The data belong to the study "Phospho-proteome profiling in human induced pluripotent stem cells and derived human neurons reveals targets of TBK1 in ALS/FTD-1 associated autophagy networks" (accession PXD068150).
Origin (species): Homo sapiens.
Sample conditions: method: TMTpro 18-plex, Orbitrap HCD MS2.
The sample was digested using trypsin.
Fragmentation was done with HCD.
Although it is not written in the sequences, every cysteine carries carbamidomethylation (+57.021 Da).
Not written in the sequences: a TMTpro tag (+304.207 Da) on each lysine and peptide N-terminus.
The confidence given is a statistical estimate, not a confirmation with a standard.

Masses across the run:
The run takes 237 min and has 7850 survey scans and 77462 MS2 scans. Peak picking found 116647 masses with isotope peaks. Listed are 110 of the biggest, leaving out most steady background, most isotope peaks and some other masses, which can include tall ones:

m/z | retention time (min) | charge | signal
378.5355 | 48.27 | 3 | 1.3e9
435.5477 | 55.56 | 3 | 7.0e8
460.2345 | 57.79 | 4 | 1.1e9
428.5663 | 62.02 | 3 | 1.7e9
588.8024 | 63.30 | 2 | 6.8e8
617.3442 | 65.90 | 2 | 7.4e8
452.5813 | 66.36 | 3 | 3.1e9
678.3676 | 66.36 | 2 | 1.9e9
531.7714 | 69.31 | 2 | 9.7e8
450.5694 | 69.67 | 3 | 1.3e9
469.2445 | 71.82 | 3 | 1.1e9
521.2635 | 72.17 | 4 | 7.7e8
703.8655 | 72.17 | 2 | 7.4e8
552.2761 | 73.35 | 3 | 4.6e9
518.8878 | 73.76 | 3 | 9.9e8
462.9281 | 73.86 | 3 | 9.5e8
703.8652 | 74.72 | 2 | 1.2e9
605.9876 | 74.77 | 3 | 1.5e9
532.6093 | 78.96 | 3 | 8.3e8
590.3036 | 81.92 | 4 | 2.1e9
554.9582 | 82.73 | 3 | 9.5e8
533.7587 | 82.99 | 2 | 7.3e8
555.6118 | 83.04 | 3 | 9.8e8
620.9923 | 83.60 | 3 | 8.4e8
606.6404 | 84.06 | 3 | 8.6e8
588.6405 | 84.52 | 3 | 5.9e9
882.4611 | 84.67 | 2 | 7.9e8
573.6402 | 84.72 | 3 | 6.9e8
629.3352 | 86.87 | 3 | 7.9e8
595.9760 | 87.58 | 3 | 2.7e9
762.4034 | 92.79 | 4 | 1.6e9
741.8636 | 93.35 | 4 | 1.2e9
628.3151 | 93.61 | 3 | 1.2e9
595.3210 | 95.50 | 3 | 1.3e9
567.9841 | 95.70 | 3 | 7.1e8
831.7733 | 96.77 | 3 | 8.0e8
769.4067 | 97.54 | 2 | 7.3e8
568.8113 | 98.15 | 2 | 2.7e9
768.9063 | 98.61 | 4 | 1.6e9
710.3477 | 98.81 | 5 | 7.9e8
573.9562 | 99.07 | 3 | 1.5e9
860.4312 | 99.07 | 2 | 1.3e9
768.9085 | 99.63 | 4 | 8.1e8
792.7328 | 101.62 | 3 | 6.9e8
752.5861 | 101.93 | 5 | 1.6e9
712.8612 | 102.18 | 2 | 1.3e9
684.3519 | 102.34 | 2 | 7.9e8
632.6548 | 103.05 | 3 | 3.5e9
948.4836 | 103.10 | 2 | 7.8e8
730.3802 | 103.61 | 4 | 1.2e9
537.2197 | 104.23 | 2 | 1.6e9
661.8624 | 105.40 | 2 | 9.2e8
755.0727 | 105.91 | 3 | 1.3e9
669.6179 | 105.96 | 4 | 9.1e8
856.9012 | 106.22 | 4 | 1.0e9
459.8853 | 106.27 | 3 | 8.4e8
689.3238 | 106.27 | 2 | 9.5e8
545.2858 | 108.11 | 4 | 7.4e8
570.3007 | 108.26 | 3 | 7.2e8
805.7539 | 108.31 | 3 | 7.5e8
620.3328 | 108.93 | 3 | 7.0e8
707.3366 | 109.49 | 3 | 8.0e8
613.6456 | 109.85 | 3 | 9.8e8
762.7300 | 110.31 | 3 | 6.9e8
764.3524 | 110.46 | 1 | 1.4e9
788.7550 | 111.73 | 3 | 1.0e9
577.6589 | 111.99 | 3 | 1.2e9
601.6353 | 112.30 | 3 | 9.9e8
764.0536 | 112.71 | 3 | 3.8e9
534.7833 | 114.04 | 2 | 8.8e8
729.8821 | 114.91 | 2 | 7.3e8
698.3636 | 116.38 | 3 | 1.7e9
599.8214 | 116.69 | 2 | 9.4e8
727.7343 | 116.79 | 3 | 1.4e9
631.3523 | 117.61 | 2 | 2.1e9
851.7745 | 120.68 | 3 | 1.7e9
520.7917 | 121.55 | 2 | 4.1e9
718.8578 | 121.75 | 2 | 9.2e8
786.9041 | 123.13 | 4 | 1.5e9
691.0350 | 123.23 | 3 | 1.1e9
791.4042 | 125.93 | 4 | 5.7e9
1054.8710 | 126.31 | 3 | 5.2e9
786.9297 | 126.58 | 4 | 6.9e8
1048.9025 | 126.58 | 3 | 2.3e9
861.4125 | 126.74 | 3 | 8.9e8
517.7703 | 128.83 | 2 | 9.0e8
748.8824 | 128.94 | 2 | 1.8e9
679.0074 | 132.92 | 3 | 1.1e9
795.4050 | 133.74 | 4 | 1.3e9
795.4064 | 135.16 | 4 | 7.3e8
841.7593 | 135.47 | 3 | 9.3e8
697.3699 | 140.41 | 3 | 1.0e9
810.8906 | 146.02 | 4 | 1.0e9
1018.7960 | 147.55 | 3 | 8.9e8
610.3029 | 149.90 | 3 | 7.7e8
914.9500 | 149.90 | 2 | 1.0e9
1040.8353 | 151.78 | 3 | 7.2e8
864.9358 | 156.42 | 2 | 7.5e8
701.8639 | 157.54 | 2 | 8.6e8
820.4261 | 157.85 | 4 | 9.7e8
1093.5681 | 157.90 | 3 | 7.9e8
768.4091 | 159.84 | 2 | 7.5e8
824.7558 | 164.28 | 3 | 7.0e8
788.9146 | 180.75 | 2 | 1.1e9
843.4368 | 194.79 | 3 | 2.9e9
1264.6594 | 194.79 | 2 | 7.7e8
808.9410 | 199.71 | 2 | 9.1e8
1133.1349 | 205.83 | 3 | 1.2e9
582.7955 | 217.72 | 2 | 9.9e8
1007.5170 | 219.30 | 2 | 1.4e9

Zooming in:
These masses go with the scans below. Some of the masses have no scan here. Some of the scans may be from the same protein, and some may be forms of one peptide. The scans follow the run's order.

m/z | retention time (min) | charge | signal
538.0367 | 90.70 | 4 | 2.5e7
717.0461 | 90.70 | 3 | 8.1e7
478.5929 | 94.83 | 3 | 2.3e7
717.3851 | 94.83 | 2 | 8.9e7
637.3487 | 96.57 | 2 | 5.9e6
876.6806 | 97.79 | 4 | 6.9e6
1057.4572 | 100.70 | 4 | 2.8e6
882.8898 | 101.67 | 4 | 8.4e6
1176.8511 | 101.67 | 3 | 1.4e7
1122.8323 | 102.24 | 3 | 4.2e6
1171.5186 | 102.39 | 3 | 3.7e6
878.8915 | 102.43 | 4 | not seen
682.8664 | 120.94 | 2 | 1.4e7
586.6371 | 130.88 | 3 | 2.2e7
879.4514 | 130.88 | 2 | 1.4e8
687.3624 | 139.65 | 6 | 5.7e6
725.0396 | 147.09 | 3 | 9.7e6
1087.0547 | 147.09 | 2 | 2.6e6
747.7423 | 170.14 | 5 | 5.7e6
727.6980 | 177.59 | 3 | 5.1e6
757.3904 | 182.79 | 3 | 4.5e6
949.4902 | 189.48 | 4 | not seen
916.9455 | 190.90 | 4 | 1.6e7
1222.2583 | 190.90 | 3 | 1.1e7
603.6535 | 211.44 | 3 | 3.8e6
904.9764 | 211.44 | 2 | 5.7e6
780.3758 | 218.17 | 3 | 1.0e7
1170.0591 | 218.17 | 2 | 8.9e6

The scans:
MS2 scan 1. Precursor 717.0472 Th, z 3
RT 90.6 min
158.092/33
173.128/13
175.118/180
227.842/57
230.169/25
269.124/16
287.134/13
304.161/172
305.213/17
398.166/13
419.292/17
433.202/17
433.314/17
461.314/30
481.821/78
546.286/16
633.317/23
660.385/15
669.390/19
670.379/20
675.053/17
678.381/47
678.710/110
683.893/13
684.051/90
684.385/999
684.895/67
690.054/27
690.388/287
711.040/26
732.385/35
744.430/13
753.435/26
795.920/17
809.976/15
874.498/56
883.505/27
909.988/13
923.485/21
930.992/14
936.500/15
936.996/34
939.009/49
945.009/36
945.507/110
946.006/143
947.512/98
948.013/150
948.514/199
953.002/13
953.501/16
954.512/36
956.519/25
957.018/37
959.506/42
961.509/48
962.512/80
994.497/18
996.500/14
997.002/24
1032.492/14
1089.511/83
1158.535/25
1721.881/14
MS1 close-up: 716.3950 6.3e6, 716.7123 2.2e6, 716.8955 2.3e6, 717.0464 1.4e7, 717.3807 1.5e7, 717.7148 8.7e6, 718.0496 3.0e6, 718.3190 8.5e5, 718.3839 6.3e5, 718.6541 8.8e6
Matched peaks: {"y1 +R": 175.12, "y2 +E": 304.16, "y3 +E": 433.20, "y4 +I": 546.29, "y5 +S": 633.32, "y6 +V": 732.39, "y9 +GNE": 1032.49, "y10 +G": 1089.51, "b1 +R": 461.31, "b11++": 923.49, "y1-NH3": 158.09, "y2-NH3": 287.13, "y11-H3PO4": 1158.54, "y12-H3PO4++": 795.92, "b3-H3PO4++": 481.82, "b7-H3PO4++": 660.39, "b9-H3PO4++": 753.44, "b10-H3PO4++": 809.98, "b11-H3PO4++": 874.50, "b12-H3PO4++": 939.01, "a1": 433.31, "precursor-H3PO4+++": 684.39, "precursor-H2O+++": 711.04, "cleaved tag": 305.21}
Candidate: RKS[+79.9663]GGNEVSIEER, probability 99%

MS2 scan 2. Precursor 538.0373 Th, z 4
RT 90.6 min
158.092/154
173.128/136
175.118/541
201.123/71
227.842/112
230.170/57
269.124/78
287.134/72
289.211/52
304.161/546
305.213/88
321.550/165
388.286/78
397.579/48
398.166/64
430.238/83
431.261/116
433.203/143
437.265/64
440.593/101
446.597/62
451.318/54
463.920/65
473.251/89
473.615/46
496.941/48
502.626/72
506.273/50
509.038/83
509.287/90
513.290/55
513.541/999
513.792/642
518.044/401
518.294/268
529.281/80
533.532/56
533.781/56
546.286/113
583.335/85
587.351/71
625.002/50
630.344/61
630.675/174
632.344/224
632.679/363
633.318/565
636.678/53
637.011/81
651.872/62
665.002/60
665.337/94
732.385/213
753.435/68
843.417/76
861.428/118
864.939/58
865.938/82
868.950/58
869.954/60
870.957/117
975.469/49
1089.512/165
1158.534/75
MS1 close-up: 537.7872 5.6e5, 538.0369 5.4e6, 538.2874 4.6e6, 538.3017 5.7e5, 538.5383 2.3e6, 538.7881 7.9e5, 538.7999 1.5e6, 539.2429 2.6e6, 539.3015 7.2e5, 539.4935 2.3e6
The same neutral mass as scan 1, at another charge and at about the same time. The peaks in common include scan 1's y1, y2, y3, y4, y5, y6 and y10.
Matched peaks: {"y1 +R": 175.12, "y2 +E": 304.16, "y3 +E": 433.20, "y4 +I": 546.29, "y5 +S": 633.32, "y6 +V": 732.39, "y7 +E": 861.43, "y8 +N": 975.47, "y10 +GG": 1089.51, "b6+++": 430.24, "b7+++ +E": 473.25, "b8+++ +V": 506.27, "y1-NH3": 158.09, "y2-NH3": 287.13, "y7-H2O": 843.42, "y11-H3PO4": 1158.53, "b9-H3PO4++": 753.44, "precursor-H3PO4++++": 513.54, "precursor-H2O++++": 533.53, "precursor-NH3++++": 533.78, "SI-CO internal": 173.13, "SI internal": 201.12, "cleaved tag": 305.21, "precursor-H3PO4++++ isotope": 513.79}
Candidate: RKS[+79.9663]GGNEVSIEER, probability 99%

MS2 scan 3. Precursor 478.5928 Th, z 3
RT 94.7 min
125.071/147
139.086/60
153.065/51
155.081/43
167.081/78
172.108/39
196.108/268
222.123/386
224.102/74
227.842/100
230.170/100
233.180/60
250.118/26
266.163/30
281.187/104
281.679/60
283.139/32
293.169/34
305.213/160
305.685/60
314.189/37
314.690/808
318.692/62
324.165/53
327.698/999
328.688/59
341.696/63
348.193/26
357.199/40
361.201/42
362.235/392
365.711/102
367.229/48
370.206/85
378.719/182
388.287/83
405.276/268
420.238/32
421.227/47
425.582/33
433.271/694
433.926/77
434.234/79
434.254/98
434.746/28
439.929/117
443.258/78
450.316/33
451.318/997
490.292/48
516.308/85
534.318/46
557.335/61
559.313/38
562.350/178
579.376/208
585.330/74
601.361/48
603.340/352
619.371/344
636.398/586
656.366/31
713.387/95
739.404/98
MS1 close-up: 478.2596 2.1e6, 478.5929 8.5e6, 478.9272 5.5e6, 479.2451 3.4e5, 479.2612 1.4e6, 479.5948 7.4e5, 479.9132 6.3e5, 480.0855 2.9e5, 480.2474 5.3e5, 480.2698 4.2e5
Matched peaks: {"y1 +K": 451.32, "y2 +Q": 579.38, "y3 +G": 636.40, "y4++ +P": 367.23, "b1 +G": 362.24, "b2 +A": 433.27, "b3 +T": 534.32, "y2-NH3": 562.35, "y2-NH3++": 281.68, "y3-NH3": 619.37, "b3-H2O": 516.31, "b4-H3PO4": 603.34, "a2": 405.28, "PG internal": 155.08, "PGQ internal": 283.14, "cleaved tag": 305.21}
Candidate: GATS[+79.9663]PGQK, probability 98%

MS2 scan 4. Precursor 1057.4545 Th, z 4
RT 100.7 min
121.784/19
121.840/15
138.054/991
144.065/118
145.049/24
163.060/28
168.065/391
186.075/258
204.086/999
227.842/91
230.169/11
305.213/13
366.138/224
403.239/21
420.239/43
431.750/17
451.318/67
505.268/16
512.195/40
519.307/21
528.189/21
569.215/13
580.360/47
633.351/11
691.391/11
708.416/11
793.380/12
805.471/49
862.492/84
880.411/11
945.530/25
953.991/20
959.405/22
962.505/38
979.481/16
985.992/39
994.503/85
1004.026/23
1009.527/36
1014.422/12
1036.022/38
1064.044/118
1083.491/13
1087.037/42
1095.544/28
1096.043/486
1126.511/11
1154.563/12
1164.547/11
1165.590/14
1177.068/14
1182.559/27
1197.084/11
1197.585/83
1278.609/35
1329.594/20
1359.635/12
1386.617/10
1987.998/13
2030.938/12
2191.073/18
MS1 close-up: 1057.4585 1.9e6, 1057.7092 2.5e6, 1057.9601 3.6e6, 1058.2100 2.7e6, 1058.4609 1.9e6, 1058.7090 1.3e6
Matched peaks: {"y1 +K": 451.32, "y2 +E": 580.36, "y3 +Q": 708.42, "y4 +P": 805.47, "y4++": 403.24, "y5 +G": 862.49, "y5++": 431.75, "y6 +M[+15.9949]": 1009.53, "y6++": 505.27, "b1 +D": 420.24, "b2 +V": 519.31, "b3 +N": 633.35, "b4 +C": 793.38, "b5 +S": 880.41, "b6 +V": 979.48, "b7 +M[+15.9949]": 1126.51, "y3-NH3": 691.39, "y6-CH4SO": 945.53, "HexNAc fragment oxonium": 138.05, "HexNAc fragment oxonium": 144.07, "HexNAc-2H2O oxonium": 168.07, "HexNAc-H2O oxonium": 186.08, "HexNAc oxonium": 204.09, "HexHexNAc oxonium": 366.14, "HexHexNAcFuc oxonium": 512.20, "Hex2HexNAc oxonium": 528.19, "Y0++": 994.50, "Y1++": 1096.04, "Y2++": 1197.59, "Y3++": 1278.61, "Y4++": 1359.64, "Y0": 1988.00, "Y1": 2191.07, "cleaved tag": 305.21}
Candidate: DVNCSVM[+15.9949]GPQEK with an N-glycan of about 2239 Da, composition not settled, probability 90%

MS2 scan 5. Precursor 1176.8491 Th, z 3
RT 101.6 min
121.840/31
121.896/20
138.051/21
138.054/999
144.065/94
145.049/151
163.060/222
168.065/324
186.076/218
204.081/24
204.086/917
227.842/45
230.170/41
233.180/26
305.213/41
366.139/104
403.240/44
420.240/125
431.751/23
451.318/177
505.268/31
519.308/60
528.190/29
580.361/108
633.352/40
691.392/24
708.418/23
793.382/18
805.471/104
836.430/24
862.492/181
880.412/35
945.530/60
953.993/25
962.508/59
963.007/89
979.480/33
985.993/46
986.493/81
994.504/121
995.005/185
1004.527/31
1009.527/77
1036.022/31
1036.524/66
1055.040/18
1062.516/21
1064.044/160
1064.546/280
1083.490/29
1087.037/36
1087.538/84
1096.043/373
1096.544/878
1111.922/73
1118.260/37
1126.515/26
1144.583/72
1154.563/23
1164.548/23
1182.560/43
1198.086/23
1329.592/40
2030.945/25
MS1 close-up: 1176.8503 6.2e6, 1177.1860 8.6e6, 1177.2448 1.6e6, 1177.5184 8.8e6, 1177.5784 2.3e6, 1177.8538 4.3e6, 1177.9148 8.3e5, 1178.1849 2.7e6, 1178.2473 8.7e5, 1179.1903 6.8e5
Matched peaks: {"y1 +K": 451.32, "y2 +E": 580.36, "y3 +Q": 708.42, "y4 +P": 805.47, "y4++": 403.24, "y5 +G": 862.49, "y5++": 431.75, "y6 +M[+15.9949]": 1009.53, "y6++": 505.27, "b1 +D": 420.24, "b2 +V": 519.31, "b3 +N": 633.35, "b4 +C": 793.38, "b5 +S": 880.41, "b6 +V": 979.48, "b7 +M[+15.9949]": 1126.52, "y3-NH3": 691.39, "y6-CH4SO": 945.53, "b7-CH4SO": 1062.52, "HexNAc fragment oxonium": 138.05, "HexNAc fragment oxonium": 144.07, "HexNAc-2H2O oxonium": 168.07, "HexNAc-H2O oxonium": 186.08, "HexNAc oxonium": 204.09, "HexHexNAc oxonium": 366.14, "Hex2HexNAc oxonium": 528.19, "Y0++": 994.50, "Y1++": 1096.04, "cleaved tag": 305.21, "Y0++ isotope": 995.01, "Y1++ isotope": 1096.54}
Candidate: DVN[+1540.5285]CSVM[+15.9949]GPQEK, probability 90%

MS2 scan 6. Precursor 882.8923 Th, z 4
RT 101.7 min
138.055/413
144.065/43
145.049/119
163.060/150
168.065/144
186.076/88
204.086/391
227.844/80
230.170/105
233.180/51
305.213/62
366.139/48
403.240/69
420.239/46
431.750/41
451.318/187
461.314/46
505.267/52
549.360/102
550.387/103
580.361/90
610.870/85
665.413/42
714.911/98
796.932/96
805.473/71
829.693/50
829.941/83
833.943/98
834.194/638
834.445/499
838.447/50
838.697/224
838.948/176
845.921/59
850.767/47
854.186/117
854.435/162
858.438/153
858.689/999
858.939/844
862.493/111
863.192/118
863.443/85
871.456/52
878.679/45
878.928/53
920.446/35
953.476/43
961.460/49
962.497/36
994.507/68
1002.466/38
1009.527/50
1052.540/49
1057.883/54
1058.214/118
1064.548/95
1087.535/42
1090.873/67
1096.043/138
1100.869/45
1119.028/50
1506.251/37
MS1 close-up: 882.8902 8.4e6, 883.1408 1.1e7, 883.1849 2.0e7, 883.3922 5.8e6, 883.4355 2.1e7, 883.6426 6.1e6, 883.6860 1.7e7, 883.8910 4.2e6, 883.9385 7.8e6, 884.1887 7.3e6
Matched peaks: {"y1 +K": 451.32, "y2 +E": 580.36, "y4 +PQ": 805.47, "y4++": 403.24, "y5 +G": 862.49, "y5++": 431.75, "y6 +M[+15.9949]": 1009.53, "y6++": 505.27, "b1 +D": 420.24, "HexNAc fragment oxonium": 138.06, "HexNAc fragment oxonium": 144.07, "HexNAc-2H2O oxonium": 168.07, "HexNAc-H2O oxonium": 186.08, "HexNAc oxonium": 204.09, "HexHexNAc oxonium": 366.14, "Y0++": 994.51, "Y1++": 1096.04, "cleaved tag": 305.21}
Candidate: DVN[+1540.5285]CSVM[+15.9949]GPQEK, probability 90%

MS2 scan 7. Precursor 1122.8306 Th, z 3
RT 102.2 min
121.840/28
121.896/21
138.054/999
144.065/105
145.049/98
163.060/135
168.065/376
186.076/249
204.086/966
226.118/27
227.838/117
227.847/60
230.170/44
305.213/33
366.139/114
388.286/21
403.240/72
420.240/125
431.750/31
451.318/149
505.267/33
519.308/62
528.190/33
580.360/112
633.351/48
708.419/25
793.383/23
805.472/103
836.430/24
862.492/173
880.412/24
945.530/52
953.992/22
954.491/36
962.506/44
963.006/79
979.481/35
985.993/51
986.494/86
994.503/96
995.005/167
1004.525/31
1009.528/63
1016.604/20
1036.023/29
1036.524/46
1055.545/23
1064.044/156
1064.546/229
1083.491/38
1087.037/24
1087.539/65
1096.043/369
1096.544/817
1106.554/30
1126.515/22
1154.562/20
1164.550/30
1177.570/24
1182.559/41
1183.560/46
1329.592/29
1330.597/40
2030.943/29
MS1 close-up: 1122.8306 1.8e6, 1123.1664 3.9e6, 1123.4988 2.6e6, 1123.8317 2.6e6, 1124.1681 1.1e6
Matched peaks: {"y1 +K": 451.32, "y2 +E": 580.36, "y3 +Q": 708.42, "y4 +P": 805.47, "y4++": 403.24, "y5 +G": 862.49, "y5++": 431.75, "y6 +M[+15.9949]": 1009.53, "y6++": 505.27, "b1 +D": 420.24, "b2 +V": 519.31, "b3 +N": 633.35, "b4 +C": 793.38, "b5 +S": 880.41, "b6 +V": 979.48, "b7 +M[+15.9949]": 1126.52, "y6-CH4SO": 945.53, "HexNAc fragment oxonium": 138.05, "HexNAc fragment oxonium": 144.07, "HexNAc-2H2O oxonium": 168.07, "HexNAc-H2O oxonium": 186.08, "HexNAc oxonium": 204.09, "HexHexNAc oxonium": 366.14, "Hex2HexNAc oxonium": 528.19, "Y0++": 994.50, "Y1++": 1096.04, "PQ internal": 226.12, "cleaved tag": 305.21, "Y0++ isotope": 995.01, "Y1++ isotope": 1096.54}
Candidate: DVN[+1378.4757]CSVM[+15.9949]GPQEK, probability 90%

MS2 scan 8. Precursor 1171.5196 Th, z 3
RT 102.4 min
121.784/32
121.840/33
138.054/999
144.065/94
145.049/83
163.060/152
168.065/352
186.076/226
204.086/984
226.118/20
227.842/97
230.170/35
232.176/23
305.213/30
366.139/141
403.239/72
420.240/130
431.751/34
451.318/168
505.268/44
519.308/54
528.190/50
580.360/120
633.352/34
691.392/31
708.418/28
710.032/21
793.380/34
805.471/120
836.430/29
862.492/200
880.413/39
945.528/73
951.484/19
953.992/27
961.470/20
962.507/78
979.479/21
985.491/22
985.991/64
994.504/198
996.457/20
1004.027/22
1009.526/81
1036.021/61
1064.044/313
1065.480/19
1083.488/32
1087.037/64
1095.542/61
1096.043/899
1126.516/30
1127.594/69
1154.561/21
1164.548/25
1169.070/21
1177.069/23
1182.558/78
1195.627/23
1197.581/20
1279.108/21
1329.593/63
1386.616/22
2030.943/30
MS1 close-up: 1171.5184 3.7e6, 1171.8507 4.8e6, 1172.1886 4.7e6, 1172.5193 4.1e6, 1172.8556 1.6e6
Matched peaks: {"y1 +K": 451.32, "y2 +E": 580.36, "y3 +Q": 708.42, "y4 +P": 805.47, "y4++": 403.24, "y5 +G": 862.49, "y5++": 431.75, "y6 +M[+15.9949]": 1009.53, "y6++": 505.27, "y8 +SV": 1195.63, "b1 +D": 420.24, "b2 +V": 519.31, "b3 +N": 633.35, "b4 +C": 793.38, "b5 +S": 880.41, "b6 +V": 979.48, "b7 +M[+15.9949]": 1126.52, "y3-NH3": 691.39, "y6-CH4SO": 945.53, "b6-H2O": 961.47, "a6": 951.48, "HexNAc fragment oxonium": 138.05, "HexNAc fragment oxonium": 144.07, "HexNAc-2H2O oxonium": 168.07, "HexNAc-H2O oxonium": 186.08, "HexNAc oxonium": 204.09, "HexHexNAc oxonium": 366.14, "Hex2HexNAc oxonium": 528.19, "Y0++": 994.50, "Y1++": 1096.04, "Y1+Fuc++": 1169.07, "Y2++": 1197.58, "PQ internal": 226.12, "cleaved tag": 305.21}
Candidate: DVN[+1524.5336]CSVM[+15.9949]GPQEK, probability 90%

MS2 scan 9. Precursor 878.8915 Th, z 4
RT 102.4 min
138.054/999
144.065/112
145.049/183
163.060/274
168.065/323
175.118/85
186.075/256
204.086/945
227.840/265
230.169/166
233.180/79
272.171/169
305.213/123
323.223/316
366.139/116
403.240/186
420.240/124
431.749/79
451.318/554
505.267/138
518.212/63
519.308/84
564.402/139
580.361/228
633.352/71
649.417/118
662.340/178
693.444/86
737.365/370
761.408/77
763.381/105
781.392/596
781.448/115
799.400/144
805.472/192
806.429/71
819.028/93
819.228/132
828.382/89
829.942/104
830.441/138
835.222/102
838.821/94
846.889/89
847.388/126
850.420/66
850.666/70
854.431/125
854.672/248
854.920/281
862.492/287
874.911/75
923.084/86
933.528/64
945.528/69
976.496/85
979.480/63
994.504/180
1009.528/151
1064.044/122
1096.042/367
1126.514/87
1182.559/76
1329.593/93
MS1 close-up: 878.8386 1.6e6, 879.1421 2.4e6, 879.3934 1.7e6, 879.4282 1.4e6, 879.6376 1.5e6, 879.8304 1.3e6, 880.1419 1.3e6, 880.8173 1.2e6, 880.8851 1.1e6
Matched peaks: {"y1 +K": 451.32, "y2 +E": 580.36, "y4 +PQ": 805.47, "y4++": 403.24, "y5 +G": 862.49, "y5++": 431.75, "y6 +M[+15.9949]": 1009.53, "y6++": 505.27, "b1 +D": 420.24, "b2 +V": 519.31, "b3 +N": 633.35, "b6 +CSV": 979.48, "b7 +M[+15.9949]": 1126.51, "y6-CH4SO": 945.53, "HexNAc fragment oxonium": 138.05, "HexNAc fragment oxonium": 144.07, "HexNAc-2H2O oxonium": 168.07, "HexNAc-H2O oxonium": 186.08, "HexNAc oxonium": 204.09, "HexHexNAc oxonium": 366.14, "Y0++": 994.50, "Y1++": 1096.04, "cleaved tag": 305.21}
Candidate: DVNCSVM[+15.9949]GPQEK, glycosylated (about 1525 Da of glycan, composition uncertain), probability 90%

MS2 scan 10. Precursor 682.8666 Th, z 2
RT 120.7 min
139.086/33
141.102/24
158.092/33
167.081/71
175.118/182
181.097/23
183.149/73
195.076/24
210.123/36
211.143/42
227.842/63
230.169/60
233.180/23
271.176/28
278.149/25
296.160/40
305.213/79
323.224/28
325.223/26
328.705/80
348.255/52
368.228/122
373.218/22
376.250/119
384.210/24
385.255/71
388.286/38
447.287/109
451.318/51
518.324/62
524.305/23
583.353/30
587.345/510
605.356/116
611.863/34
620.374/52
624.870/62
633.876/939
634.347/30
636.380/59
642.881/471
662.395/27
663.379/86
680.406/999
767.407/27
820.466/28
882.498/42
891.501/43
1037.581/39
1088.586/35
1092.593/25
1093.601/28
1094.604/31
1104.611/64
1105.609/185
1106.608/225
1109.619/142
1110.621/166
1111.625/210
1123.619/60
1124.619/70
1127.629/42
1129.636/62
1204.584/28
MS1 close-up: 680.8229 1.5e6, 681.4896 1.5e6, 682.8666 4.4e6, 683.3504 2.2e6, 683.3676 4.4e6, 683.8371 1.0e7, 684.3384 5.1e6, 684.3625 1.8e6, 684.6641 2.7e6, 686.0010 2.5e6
Matched peaks: {"y1 +R": 175.12, "y3 +PI": 385.26, "y5 +PT": 583.35, "y6 +P": 680.41, "b1 +A": 376.25, "b2 +A": 447.29, "b3 +A": 518.32, "y1-NH3": 158.09, "y2-NH3": 271.18, "y3-NH3": 368.23, "y6-H2O": 662.40, "y6-NH3": 663.38, "y8-H3PO4": 820.47, "y9-H3PO4": 891.50, "b4-H3PO4": 587.35, "b7-H3PO4": 882.50, "a1": 348.26, "precursor-H3PO4++": 633.88, "PI-CO internal": 183.15, "PI internal": 211.14, "PPT-H2O internal": 278.15, "PPT internal": 296.16, "cleaved tag": 305.21}
Candidate: AAAS[+79.9663]PPTPIR, probability 99%

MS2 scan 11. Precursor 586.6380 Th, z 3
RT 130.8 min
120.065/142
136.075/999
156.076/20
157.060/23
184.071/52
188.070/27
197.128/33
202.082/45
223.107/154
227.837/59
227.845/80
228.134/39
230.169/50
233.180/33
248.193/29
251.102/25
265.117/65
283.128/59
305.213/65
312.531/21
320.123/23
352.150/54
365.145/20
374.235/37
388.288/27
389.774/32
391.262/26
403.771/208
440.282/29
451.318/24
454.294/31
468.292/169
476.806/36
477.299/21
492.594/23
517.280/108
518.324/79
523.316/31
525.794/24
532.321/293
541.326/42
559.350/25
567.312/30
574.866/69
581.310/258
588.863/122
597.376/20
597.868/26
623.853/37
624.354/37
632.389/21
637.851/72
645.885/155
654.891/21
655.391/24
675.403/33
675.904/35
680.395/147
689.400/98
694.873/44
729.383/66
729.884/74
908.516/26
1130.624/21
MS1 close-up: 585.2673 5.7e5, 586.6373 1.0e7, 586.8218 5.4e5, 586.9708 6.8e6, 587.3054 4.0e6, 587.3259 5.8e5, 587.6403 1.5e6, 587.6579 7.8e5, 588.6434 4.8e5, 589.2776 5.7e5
Matched peaks: {"y1 +T": 120.07, "y2 +Y": 283.13, "b3++ +S[+79.9663]KE": 517.28, "b4++ +Q": 581.31, "b5++ +L": 637.85, "b6++ +N": 694.87, "y2-H2O": 265.12, "y3-H2O": 352.15, "b2-H3PO4++": 403.77, "b3-H3PO4++": 468.29, "b4-H3PO4++": 532.32, "b5-H3PO4++": 588.86, "b6-H3PO4++": 645.89, "b7-H3PO4++": 689.40, "b7-H2O++": 729.38, "NS-H2O internal": 184.07, "NS internal": 202.08, "SY-CO internal": 223.11, "LN internal": 228.13, "SY internal": 251.10, "NSY internal": 365.15, "Imm-Y": 136.08, "cleaved tag": 305.21, "b7-H2O++ isotope": 729.88}
Candidate: S[+79.9663]KEQLNSYT, probability 99%

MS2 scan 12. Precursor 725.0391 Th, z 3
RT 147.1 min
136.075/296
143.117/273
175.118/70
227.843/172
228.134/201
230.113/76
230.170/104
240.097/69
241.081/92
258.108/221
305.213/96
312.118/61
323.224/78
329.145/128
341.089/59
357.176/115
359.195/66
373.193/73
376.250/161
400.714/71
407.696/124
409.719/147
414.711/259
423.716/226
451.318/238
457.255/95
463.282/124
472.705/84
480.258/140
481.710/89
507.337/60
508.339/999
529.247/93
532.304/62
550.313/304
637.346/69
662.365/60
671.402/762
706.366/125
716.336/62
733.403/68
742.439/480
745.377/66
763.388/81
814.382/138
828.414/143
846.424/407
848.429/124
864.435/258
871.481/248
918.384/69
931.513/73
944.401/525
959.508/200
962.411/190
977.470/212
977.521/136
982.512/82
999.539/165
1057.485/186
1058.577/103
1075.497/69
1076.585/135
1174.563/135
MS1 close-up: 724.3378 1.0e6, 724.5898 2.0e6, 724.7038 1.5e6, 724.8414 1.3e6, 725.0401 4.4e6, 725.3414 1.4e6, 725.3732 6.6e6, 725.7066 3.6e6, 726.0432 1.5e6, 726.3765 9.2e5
Matched peaks: {"y1 +K": 451.32, "y2 +G": 508.34, "y3 +Y": 671.40, "y4 +A": 742.44, "y5 +E": 871.48, "y6 +Q": 999.54, "b1 +A": 376.25, "b2 +S": 463.28, "b3 +S": 550.31, "b4 +S": 637.35, "b7 +S[+79.9663]GT": 962.41, "b8 +I": 1075.50, "b9 +V": 1174.56, "y6-NH3": 982.51, "b3-H2O": 532.30, "b5-H3PO4": 706.37, "b6-H3PO4": 763.39, "b7-H3PO4": 864.44, "b7-H2O": 944.40, "b8-H3PO4": 977.52, "b8-H2O": 1057.49, "b9-H3PO4": 1076.59, "VQ internal": 228.13, "QE-CO internal": 230.11, "QE-H2O internal": 240.10, "QE internal": 258.11, "QEA internal": 329.15, "VQE internal": 357.18, "Imm-Y": 136.08, "cleaved tag": 305.21}
Candidate: ASSSS[+79.9663]GTIVQEAYGK, probability 95%

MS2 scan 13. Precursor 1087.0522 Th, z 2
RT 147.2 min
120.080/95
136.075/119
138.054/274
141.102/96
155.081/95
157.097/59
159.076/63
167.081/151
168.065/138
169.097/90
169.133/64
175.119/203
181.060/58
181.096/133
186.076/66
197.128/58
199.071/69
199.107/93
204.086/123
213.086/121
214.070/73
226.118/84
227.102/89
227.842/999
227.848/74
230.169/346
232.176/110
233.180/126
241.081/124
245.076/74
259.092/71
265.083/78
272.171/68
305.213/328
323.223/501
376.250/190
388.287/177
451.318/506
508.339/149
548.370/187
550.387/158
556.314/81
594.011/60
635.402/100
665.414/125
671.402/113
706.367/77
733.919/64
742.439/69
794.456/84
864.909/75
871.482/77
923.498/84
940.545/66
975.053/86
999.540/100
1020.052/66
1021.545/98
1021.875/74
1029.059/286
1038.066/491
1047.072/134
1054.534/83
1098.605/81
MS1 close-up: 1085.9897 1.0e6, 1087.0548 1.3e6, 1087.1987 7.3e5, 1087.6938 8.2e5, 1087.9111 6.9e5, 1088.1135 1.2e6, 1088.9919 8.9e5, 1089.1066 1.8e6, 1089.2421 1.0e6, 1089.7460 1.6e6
Matched peaks: {"y1 +K": 451.32, "y2 +G": 508.34, "y3 +Y": 671.40, "y4 +A": 742.44, "y5 +E": 871.48, "y6 +Q": 999.54, "y7 +V": 1098.61, "b1 +A": 376.25, "b5-H3PO4": 706.37, "precursor-H3PO4++": 1038.07, "Imm-Y": 136.08, "cleaved tag": 305.21}
Candidate: ASS[+79.9663]SSGTIVQEAYGK, probability 35%; or ASSS[+79.9663]SGTIVQEAYGK, probability 25%; or ASSSS[+79.9663]GTIVQEAYGK, probability 20%; or AS[+79.9663]SSSGTIVQEAYGK, probability 10%

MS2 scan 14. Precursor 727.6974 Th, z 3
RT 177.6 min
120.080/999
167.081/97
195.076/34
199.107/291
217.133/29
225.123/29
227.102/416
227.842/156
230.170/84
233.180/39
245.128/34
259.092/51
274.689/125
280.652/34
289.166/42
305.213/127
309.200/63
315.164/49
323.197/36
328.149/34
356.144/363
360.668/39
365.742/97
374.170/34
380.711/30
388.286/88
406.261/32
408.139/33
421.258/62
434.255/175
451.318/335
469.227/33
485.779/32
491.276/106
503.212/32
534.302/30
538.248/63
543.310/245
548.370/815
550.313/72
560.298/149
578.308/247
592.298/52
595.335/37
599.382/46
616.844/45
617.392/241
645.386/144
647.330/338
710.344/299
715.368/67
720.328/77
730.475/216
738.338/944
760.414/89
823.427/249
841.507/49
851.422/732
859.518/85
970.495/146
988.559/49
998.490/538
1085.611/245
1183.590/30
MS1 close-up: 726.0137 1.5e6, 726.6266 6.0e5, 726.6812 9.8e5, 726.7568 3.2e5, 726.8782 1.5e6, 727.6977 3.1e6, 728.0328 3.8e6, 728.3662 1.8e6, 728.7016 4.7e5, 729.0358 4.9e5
Matched peaks: {"y1 +K": 451.32, "y2 +P": 548.37, "y2++": 274.69, "y3 +S[+79.9663]": 715.37, "y7": 1183.59, "y7++": 592.30, "b1 +E": 434.26, "b2 +G": 491.28, "b3 +S": 578.31, "b4 +C": 738.34, "b5 +I": 851.42, "b6 +F": 998.49, "y3-H3PO4": 617.39, "y3-H3PO4++": 309.20, "y4-H3PO4": 730.48, "y4-H3PO4++": 365.74, "y5-H3PO4": 859.52, "y6-H3PO4": 988.56, "y7-H3PO4": 1085.61, "y7-H3PO4++": 543.31, "y8-H3PO4++": 616.84, "b3-H2O": 560.30, "b4-H2O": 720.33, "a1": 406.26, "a3": 550.31, "a4": 710.34, "a5": 823.43, "a6": 970.50, "PE-CO internal": 199.11, "FP-CO internal": 217.13, "PE internal": 227.10, "FP internal": 245.13, "EE internal": 259.09, "PEE internal": 356.14, "FPE internal": 374.17, "PEEL internal": 469.23, "FPEE internal": 503.21, "Imm-F": 120.08, "cleaved tag": 305.21}
Candidate: EGSCIFPEELS[+79.9663]PK, probability 99%

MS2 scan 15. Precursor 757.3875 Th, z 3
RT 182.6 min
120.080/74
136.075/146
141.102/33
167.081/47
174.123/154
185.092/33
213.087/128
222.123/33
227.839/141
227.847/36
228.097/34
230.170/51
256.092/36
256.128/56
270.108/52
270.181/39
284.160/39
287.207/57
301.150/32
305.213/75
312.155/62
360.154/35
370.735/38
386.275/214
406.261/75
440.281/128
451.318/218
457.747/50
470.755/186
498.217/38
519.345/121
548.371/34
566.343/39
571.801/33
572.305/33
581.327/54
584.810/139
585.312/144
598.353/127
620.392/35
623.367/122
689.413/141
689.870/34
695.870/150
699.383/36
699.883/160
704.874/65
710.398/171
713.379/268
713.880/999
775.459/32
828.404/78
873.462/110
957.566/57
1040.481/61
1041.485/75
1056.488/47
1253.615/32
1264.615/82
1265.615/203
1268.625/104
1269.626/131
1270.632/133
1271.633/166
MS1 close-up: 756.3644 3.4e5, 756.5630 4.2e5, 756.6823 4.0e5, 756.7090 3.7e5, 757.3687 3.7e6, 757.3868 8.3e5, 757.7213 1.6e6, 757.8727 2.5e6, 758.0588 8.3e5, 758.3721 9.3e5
Matched peaks: {"y1 +K": 451.32, "y2 +D": 566.34, "y3 +G": 623.37, "y4 +S": 710.40, "y5 +Y": 873.46, "b1 +T": 406.26, "b2 +L": 519.35, "b3 +T": 620.39, "b7": 1056.49, "b4-H3PO4": 689.41, "Imm-Y": 136.08, "cleaved tag": 305.21}
Candidate: TLTS[+79.9663]PGDLDIYSGDK, probability 99%

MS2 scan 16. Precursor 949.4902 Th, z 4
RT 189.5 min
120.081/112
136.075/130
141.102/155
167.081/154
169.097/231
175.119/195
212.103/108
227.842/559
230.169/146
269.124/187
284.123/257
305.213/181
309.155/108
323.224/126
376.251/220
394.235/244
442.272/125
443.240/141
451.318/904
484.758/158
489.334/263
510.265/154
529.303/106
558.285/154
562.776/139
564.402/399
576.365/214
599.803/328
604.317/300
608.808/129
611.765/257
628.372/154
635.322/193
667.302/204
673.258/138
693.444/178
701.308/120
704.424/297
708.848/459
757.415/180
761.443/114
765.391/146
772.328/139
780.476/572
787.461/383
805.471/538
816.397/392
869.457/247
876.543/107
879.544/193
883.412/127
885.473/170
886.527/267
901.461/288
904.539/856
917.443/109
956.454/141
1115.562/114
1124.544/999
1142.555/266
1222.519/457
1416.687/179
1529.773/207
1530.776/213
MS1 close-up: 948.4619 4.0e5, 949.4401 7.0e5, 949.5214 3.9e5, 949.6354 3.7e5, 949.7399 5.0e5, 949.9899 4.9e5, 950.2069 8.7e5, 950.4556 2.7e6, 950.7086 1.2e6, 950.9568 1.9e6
Matched peaks: {"y1 +K": 451.32, "y2 +L": 564.40, "y3 +E": 693.44, "y4 +S": 780.48, "y5 +V": 879.54, "b1 +H": 442.27, "b2 +S": 529.30, "b3 +V": 628.37, "b4 +E": 757.42, "b5 +Q": 885.47, "b5++": 443.24, "b7 +TE": 1115.56, "b7++": 558.29, "b8++ +T": 608.81, "b10 +AE": 1416.69, "b10++": 708.85, "b11 +L": 1529.77, "b11++": 765.39, "b6-H2O++": 484.76, "b8-H2O++": 599.80, "b9-H2O++": 635.32, "NPG internal": 269.12, "PGNLQ internal": 510.27, "cleaved tag": 305.21, "b11 isotope": 1530.78}
Candidate: HSVEQTETAELPAS[+79.9663]DSINPGNLQLVSELK, probability 50%; or HSVEQTETAELPASDS[+79.9663]INPGNLQLVSELK, probability 50%

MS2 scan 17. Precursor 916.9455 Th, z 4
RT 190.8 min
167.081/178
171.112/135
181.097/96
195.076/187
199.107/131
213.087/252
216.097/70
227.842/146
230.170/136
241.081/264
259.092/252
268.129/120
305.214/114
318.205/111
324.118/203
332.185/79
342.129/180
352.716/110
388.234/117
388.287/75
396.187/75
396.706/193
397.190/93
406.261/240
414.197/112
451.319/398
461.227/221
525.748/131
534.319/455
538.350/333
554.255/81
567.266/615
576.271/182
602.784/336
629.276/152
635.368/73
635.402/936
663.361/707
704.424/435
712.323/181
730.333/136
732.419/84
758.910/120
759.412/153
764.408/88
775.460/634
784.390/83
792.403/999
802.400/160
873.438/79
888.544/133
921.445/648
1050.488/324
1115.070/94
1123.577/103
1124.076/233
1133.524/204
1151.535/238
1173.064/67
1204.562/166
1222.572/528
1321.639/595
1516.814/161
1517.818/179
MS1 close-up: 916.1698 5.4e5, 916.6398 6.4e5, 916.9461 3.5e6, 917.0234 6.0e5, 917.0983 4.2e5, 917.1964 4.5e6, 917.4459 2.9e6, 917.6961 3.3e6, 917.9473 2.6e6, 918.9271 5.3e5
Matched peaks: {"y1 +K": 451.32, "b3 +QET": 663.36, "b4 +E": 792.40, "b5 +E": 921.45, "b6 +E": 1050.49, "a2": 534.32, "a3": 635.37, "a4": 764.41, "cleaved tag": 305.21}
Candidate: QETEEELIENDYRVS[+79.9663]TS[+79.9663]KIT[+79.9663]K, probability 20%; or QETEEELIENDYRVS[+79.9663]T[+79.9663]SKIT[+79.9663]K, probability 10%; or QETEEELIENDYRVST[+79.9663]S[+79.9663]KIT[+79.9663]K, probability 10%; or QETEEELIENDY[+79.9663]RVSTS[+79.9663]KIT[+79.9663]K, probability 10%

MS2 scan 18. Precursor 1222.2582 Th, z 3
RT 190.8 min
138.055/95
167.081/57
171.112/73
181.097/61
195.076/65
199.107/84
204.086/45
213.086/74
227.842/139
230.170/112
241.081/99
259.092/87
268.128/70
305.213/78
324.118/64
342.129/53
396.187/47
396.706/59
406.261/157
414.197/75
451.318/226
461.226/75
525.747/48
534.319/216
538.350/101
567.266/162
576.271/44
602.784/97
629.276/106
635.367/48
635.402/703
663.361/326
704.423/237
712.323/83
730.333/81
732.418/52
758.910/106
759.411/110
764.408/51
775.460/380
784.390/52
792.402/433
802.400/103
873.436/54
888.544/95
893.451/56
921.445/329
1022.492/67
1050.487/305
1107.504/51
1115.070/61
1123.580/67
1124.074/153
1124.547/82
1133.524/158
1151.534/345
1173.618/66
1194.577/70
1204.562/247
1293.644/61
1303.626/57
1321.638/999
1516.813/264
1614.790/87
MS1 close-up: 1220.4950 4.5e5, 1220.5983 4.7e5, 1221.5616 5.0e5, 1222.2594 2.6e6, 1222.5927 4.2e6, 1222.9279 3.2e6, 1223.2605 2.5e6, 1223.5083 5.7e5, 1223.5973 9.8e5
Matched peaks: {"y1 +K": 451.32, "b3 +QET": 663.36, "b4 +E": 792.40, "b5 +E": 921.45, "b6 +E": 1050.49, "a2": 534.32, "a3": 635.37, "a4": 764.41, "a5": 893.45, "a6": 1022.49, "cleaved tag": 305.21}
Candidate: QETEEELIENDY[+79.9663]RVS[+79.9663]TS[+79.9663]KITK, probability 10%; or QETEEELIENDYRVS[+79.9663]TS[+79.9663]KIT[+79.9663]K, probability 10%; or QETEEELIENDY[+79.9663]RVSTS[+79.9663]KIT[+79.9663]K, probability 10%; or QETEEELIENDY[+79.9663]RVS[+79.9663]TSKIT[+79.9663]K, probability 10%

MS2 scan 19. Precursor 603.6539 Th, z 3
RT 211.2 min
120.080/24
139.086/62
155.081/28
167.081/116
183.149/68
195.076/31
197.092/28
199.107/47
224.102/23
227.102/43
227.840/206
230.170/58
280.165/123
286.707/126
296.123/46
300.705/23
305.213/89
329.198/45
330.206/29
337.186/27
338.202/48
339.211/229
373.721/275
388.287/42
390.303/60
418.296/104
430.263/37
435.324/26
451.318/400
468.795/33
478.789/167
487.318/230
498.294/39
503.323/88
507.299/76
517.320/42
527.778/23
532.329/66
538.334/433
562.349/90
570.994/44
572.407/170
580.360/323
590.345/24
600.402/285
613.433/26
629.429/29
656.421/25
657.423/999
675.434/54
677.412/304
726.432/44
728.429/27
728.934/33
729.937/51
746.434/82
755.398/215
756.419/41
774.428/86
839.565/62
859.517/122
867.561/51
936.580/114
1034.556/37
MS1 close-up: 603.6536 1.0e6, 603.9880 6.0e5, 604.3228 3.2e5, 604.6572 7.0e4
Matched peaks: {"y1 +K": 451.32, "y2 +E": 580.36, "y3 +P": 677.41, "y3++": 339.21, "y6++ +PLS[+79.9663]": 527.78, "b1 +L": 418.30, "b4 +S[+79.9663]LG": 755.40, "y2-H2O": 562.35, "y3-H2O++": 330.21, "y4-H3PO4": 746.43, "y4-H3PO4++": 373.72, "y5-H3PO4": 859.52, "y5-H3PO4++": 430.26, "y6-H3PO4++": 478.79, "y7-H3PO4++": 507.30, "b2-H3PO4": 487.32, "b3-H3PO4": 600.40, "b4-H3PO4": 657.42, "b6-H3PO4": 867.56, "b7-H3PO4": 1034.56, "a1": 390.30, "precursor-H3PO4+++": 570.99, "GP internal": 155.08, "PE-CO internal": 199.11, "PE internal": 227.10, "cleaved tag": 305.21}
Candidate: LS[+79.9663]LGPLS[+79.9663]PEK, probability 99%

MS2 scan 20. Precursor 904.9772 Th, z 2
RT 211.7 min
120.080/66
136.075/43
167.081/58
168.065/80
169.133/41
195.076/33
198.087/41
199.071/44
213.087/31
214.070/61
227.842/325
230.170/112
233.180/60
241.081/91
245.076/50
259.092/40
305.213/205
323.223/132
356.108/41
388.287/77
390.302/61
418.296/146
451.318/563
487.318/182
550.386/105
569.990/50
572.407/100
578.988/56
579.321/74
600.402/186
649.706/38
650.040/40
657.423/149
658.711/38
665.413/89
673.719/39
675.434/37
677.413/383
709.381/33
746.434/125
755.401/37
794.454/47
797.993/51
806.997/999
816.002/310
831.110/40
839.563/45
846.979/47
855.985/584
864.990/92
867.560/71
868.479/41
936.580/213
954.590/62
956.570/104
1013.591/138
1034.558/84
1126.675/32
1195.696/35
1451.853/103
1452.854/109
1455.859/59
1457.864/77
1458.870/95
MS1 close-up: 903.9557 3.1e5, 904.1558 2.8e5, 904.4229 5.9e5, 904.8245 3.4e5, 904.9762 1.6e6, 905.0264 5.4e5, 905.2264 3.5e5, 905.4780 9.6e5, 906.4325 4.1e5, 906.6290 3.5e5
Same neutral mass as scan 19, at another charge. Recurring here: scan 19's b1, b4, y1 and y3.
Matched peaks: {"y1 +K": 451.32, "y3 +PE": 677.41, "b1 +L": 418.30, "b4 +S[+79.9663]LG": 755.40, "y4-H3PO4": 746.43, "y6-H3PO4": 956.57, "y7-H3PO4": 1013.59, "y8-H3PO4": 1126.68, "b2-H3PO4": 487.32, "b3-H3PO4": 600.40, "b4-H3PO4": 657.42, "b6-H3PO4": 867.56, "b7-H3PO4": 1034.56, "a1": 390.30, "precursor-H3PO4++": 855.99, "cleaved tag": 305.21}
Candidate: LS[+79.9663]LGPLS[+79.9663]PEK, probability 99%

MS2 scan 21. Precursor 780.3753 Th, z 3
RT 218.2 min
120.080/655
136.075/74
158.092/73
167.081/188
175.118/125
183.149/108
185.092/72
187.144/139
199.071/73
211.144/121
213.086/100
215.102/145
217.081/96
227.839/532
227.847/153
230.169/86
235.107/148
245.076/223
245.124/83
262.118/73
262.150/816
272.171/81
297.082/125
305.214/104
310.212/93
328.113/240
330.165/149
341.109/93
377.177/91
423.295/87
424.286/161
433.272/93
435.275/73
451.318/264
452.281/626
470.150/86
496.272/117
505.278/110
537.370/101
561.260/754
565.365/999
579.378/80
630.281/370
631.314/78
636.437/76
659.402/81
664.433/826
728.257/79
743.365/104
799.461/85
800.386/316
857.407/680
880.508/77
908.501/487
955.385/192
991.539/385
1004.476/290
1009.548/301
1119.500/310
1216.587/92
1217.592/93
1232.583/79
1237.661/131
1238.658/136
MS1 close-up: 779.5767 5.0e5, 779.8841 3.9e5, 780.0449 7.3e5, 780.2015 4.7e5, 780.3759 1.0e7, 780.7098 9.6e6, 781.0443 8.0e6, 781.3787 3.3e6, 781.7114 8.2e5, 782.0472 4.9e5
Matched peaks: {"y1 +R": 175.12, "y2 +S": 262.15, "y3 +D": 377.18, "y5 +PS": 561.26, "y6 +S[+79.9663]": 728.26, "y9 +GGL": 955.39, "b1 +F": 452.28, "b2 +I": 565.37, "b3 +V": 664.43, "b5 +DE": 908.50, "b6 +T": 1009.55, "b8 +LD": 1237.66, "y1-NH3": 158.09, "y2-NH3": 245.12, "y6-H3PO4": 630.28, "y7-H3PO4": 743.37, "y8-H3PO4": 800.39, "y9-H3PO4": 857.41, "y10-H3PO4": 1004.48, "y11-H3PO4": 1119.50, "y12-H3PO4": 1232.58, "b6-H2O": 991.54, "a1": 424.29, "a2": 537.37, "a3": 636.44, "a5": 880.51, "PS-H2O internal": 167.08, "PS internal": 185.09, "VD internal": 215.10, "DE-CO internal": 217.08, "DE internal": 245.08, "FGG internal": 262.12, "TLD internal": 330.17, "Imm-F": 120.08, "cleaved tag": 305.21, "b8 isotope": 1238.66}
Candidate: FIVDETLDFGGLS[+79.9663]PSDSR, probability 98%

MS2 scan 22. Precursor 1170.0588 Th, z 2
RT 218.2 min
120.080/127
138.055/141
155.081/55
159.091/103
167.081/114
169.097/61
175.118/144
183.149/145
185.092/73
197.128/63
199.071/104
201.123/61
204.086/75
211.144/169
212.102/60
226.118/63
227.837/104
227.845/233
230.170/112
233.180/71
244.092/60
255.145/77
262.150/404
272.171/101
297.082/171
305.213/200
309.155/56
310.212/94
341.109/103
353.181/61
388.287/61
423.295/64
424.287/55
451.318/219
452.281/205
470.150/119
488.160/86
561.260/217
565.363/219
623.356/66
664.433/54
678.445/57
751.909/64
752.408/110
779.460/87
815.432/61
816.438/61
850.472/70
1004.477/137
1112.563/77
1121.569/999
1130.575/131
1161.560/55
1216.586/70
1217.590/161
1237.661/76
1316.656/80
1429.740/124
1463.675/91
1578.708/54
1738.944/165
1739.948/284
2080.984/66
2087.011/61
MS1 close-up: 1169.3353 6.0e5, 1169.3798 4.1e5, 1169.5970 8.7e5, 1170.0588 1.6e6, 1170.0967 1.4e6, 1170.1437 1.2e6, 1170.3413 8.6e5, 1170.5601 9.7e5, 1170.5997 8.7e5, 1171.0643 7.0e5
Same neutral mass as scan 21, in a different charge state and at about the same time. Shared peaks include that scan's b1, b2, b3, b8, y1, y2 and y5.
Matched peaks: {"y1 +R": 175.12, "y2 +S": 262.15, "y5 +PSD": 561.26, "b1 +F": 452.28, "b2 +I": 565.36, "b3 +V": 664.43, "b4 +D": 779.46, "b8": 1237.66, "y10-H3PO4": 1004.48, "a1": 424.29, "Imm-F": 120.08, "cleaved tag": 305.21}
Candidate: FIVDETLDFGGLS[+79.9663]PSDSR, probability 90%

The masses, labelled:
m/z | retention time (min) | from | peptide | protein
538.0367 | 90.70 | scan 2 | RKS[+79.9663]GGNEVSIEER | WDR43
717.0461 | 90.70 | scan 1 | RKS[+79.9663]GGNEVSIEER | WDR43
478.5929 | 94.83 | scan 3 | GATS[+79.9663]PGQK | WDR43
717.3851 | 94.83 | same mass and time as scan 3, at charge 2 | GATS[+79.9663]PGQK | WDR43
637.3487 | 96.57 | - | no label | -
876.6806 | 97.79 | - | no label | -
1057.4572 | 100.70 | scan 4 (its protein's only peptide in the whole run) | DVNCSVM[+15.9949]GPQEK carrying about 2239 Da of N-glycan of unsettled composition | CTSC (rests on one peptide)
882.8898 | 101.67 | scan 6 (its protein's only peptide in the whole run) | DVN[+1540.5285]CSVM[+15.9949]GPQEK | CTSC (rests on one peptide)
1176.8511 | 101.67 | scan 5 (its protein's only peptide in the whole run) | DVN[+1540.5285]CSVM[+15.9949]GPQEK | CTSC (rests on one peptide)
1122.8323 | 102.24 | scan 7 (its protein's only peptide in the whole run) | DVN[+1378.4757]CSVM[+15.9949]GPQEK | CTSC (rests on one peptide)
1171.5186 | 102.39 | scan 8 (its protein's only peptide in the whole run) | DVN[+1524.5336]CSVM[+15.9949]GPQEK | CTSC (rests on one peptide)
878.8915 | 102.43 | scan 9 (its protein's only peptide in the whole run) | DVNCSVM[+15.9949]GPQEK carrying about 1525 Da of N-glycan of unsettled composition | CTSC (rests on one peptide)
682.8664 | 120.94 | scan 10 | AAAS[+79.9663]PPTPIR | PSRC1
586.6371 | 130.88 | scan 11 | S[+79.9663]KEQLNSYT | GPM6B
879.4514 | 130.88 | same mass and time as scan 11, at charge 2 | S[+79.9663]KEQLNSYT | GPM6B
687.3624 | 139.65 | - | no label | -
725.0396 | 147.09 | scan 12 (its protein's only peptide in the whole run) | ASSSS[+79.9663]GTIVQEAYGK | SYNE2 (rests on one peptide)
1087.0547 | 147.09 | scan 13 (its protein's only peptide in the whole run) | ASS[+79.9663]SSGTIVQEAYGK (site uncertain) | SYNE2 (rests on one peptide)
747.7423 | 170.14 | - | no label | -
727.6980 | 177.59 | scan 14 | EGSCIFPEELS[+79.9663]PK | PALB2
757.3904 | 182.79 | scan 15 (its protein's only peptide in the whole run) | TLTS[+79.9663]PGDLDIYSGDK | CCDC138 (rests on one peptide)
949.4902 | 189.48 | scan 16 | HSVEQTETAELPAS[+79.9663]DSINPGNLQLVSELK (site uncertain) | PALB2
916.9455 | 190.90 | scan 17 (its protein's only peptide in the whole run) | QETEEELIENDYRVS[+79.9663]TS[+79.9663]KIT[+79.9663]K (only a guess) | CCDC138, if the peptide is right (rests on one peptide)
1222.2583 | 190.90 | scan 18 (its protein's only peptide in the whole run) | QETEEELIENDY[+79.9663]RVS[+79.9663]TS[+79.9663]KITK (only a guess) | CCDC138, if the peptide is right (rests on one peptide)
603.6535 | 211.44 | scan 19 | LS[+79.9663]LGPLS[+79.9663]PEK | PSRC1 (or a close relative)
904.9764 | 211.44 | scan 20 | LS[+79.9663]LGPLS[+79.9663]PEK | PSRC1 (or a close relative)
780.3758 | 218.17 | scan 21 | FIVDETLDFGGLS[+79.9663]PSDSR | PSRC1 (or a close relative)
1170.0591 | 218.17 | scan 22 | FIVDETLDFGGLS[+79.9663]PSDSR | PSRC1 (or a close relative)

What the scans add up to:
- Scans 1, 2 and 3: 2 peptides of WD repeat-containing protein 43 (WDR43, Q15061). These scans cover residues 429-441 and 587-594 of its 677 residues.
- Scans 10, 19, 20, 21 and 22: 3 peptides of Isoform A of Proline/serine-rich coiled-coil protein 1 (PSRC1, Q6PGN9-2). These scans cover residues 10-27, 64-73 and 209-218 of its 333 residues. 2 of the peptides could also come from a close relative.
- Scans 14 and 16: 2 peptides of Partner and localizer of BRCA2 (PALB2, Q86YC2). These scans cover residues 650-662 and 834-862 of its 1186 residues.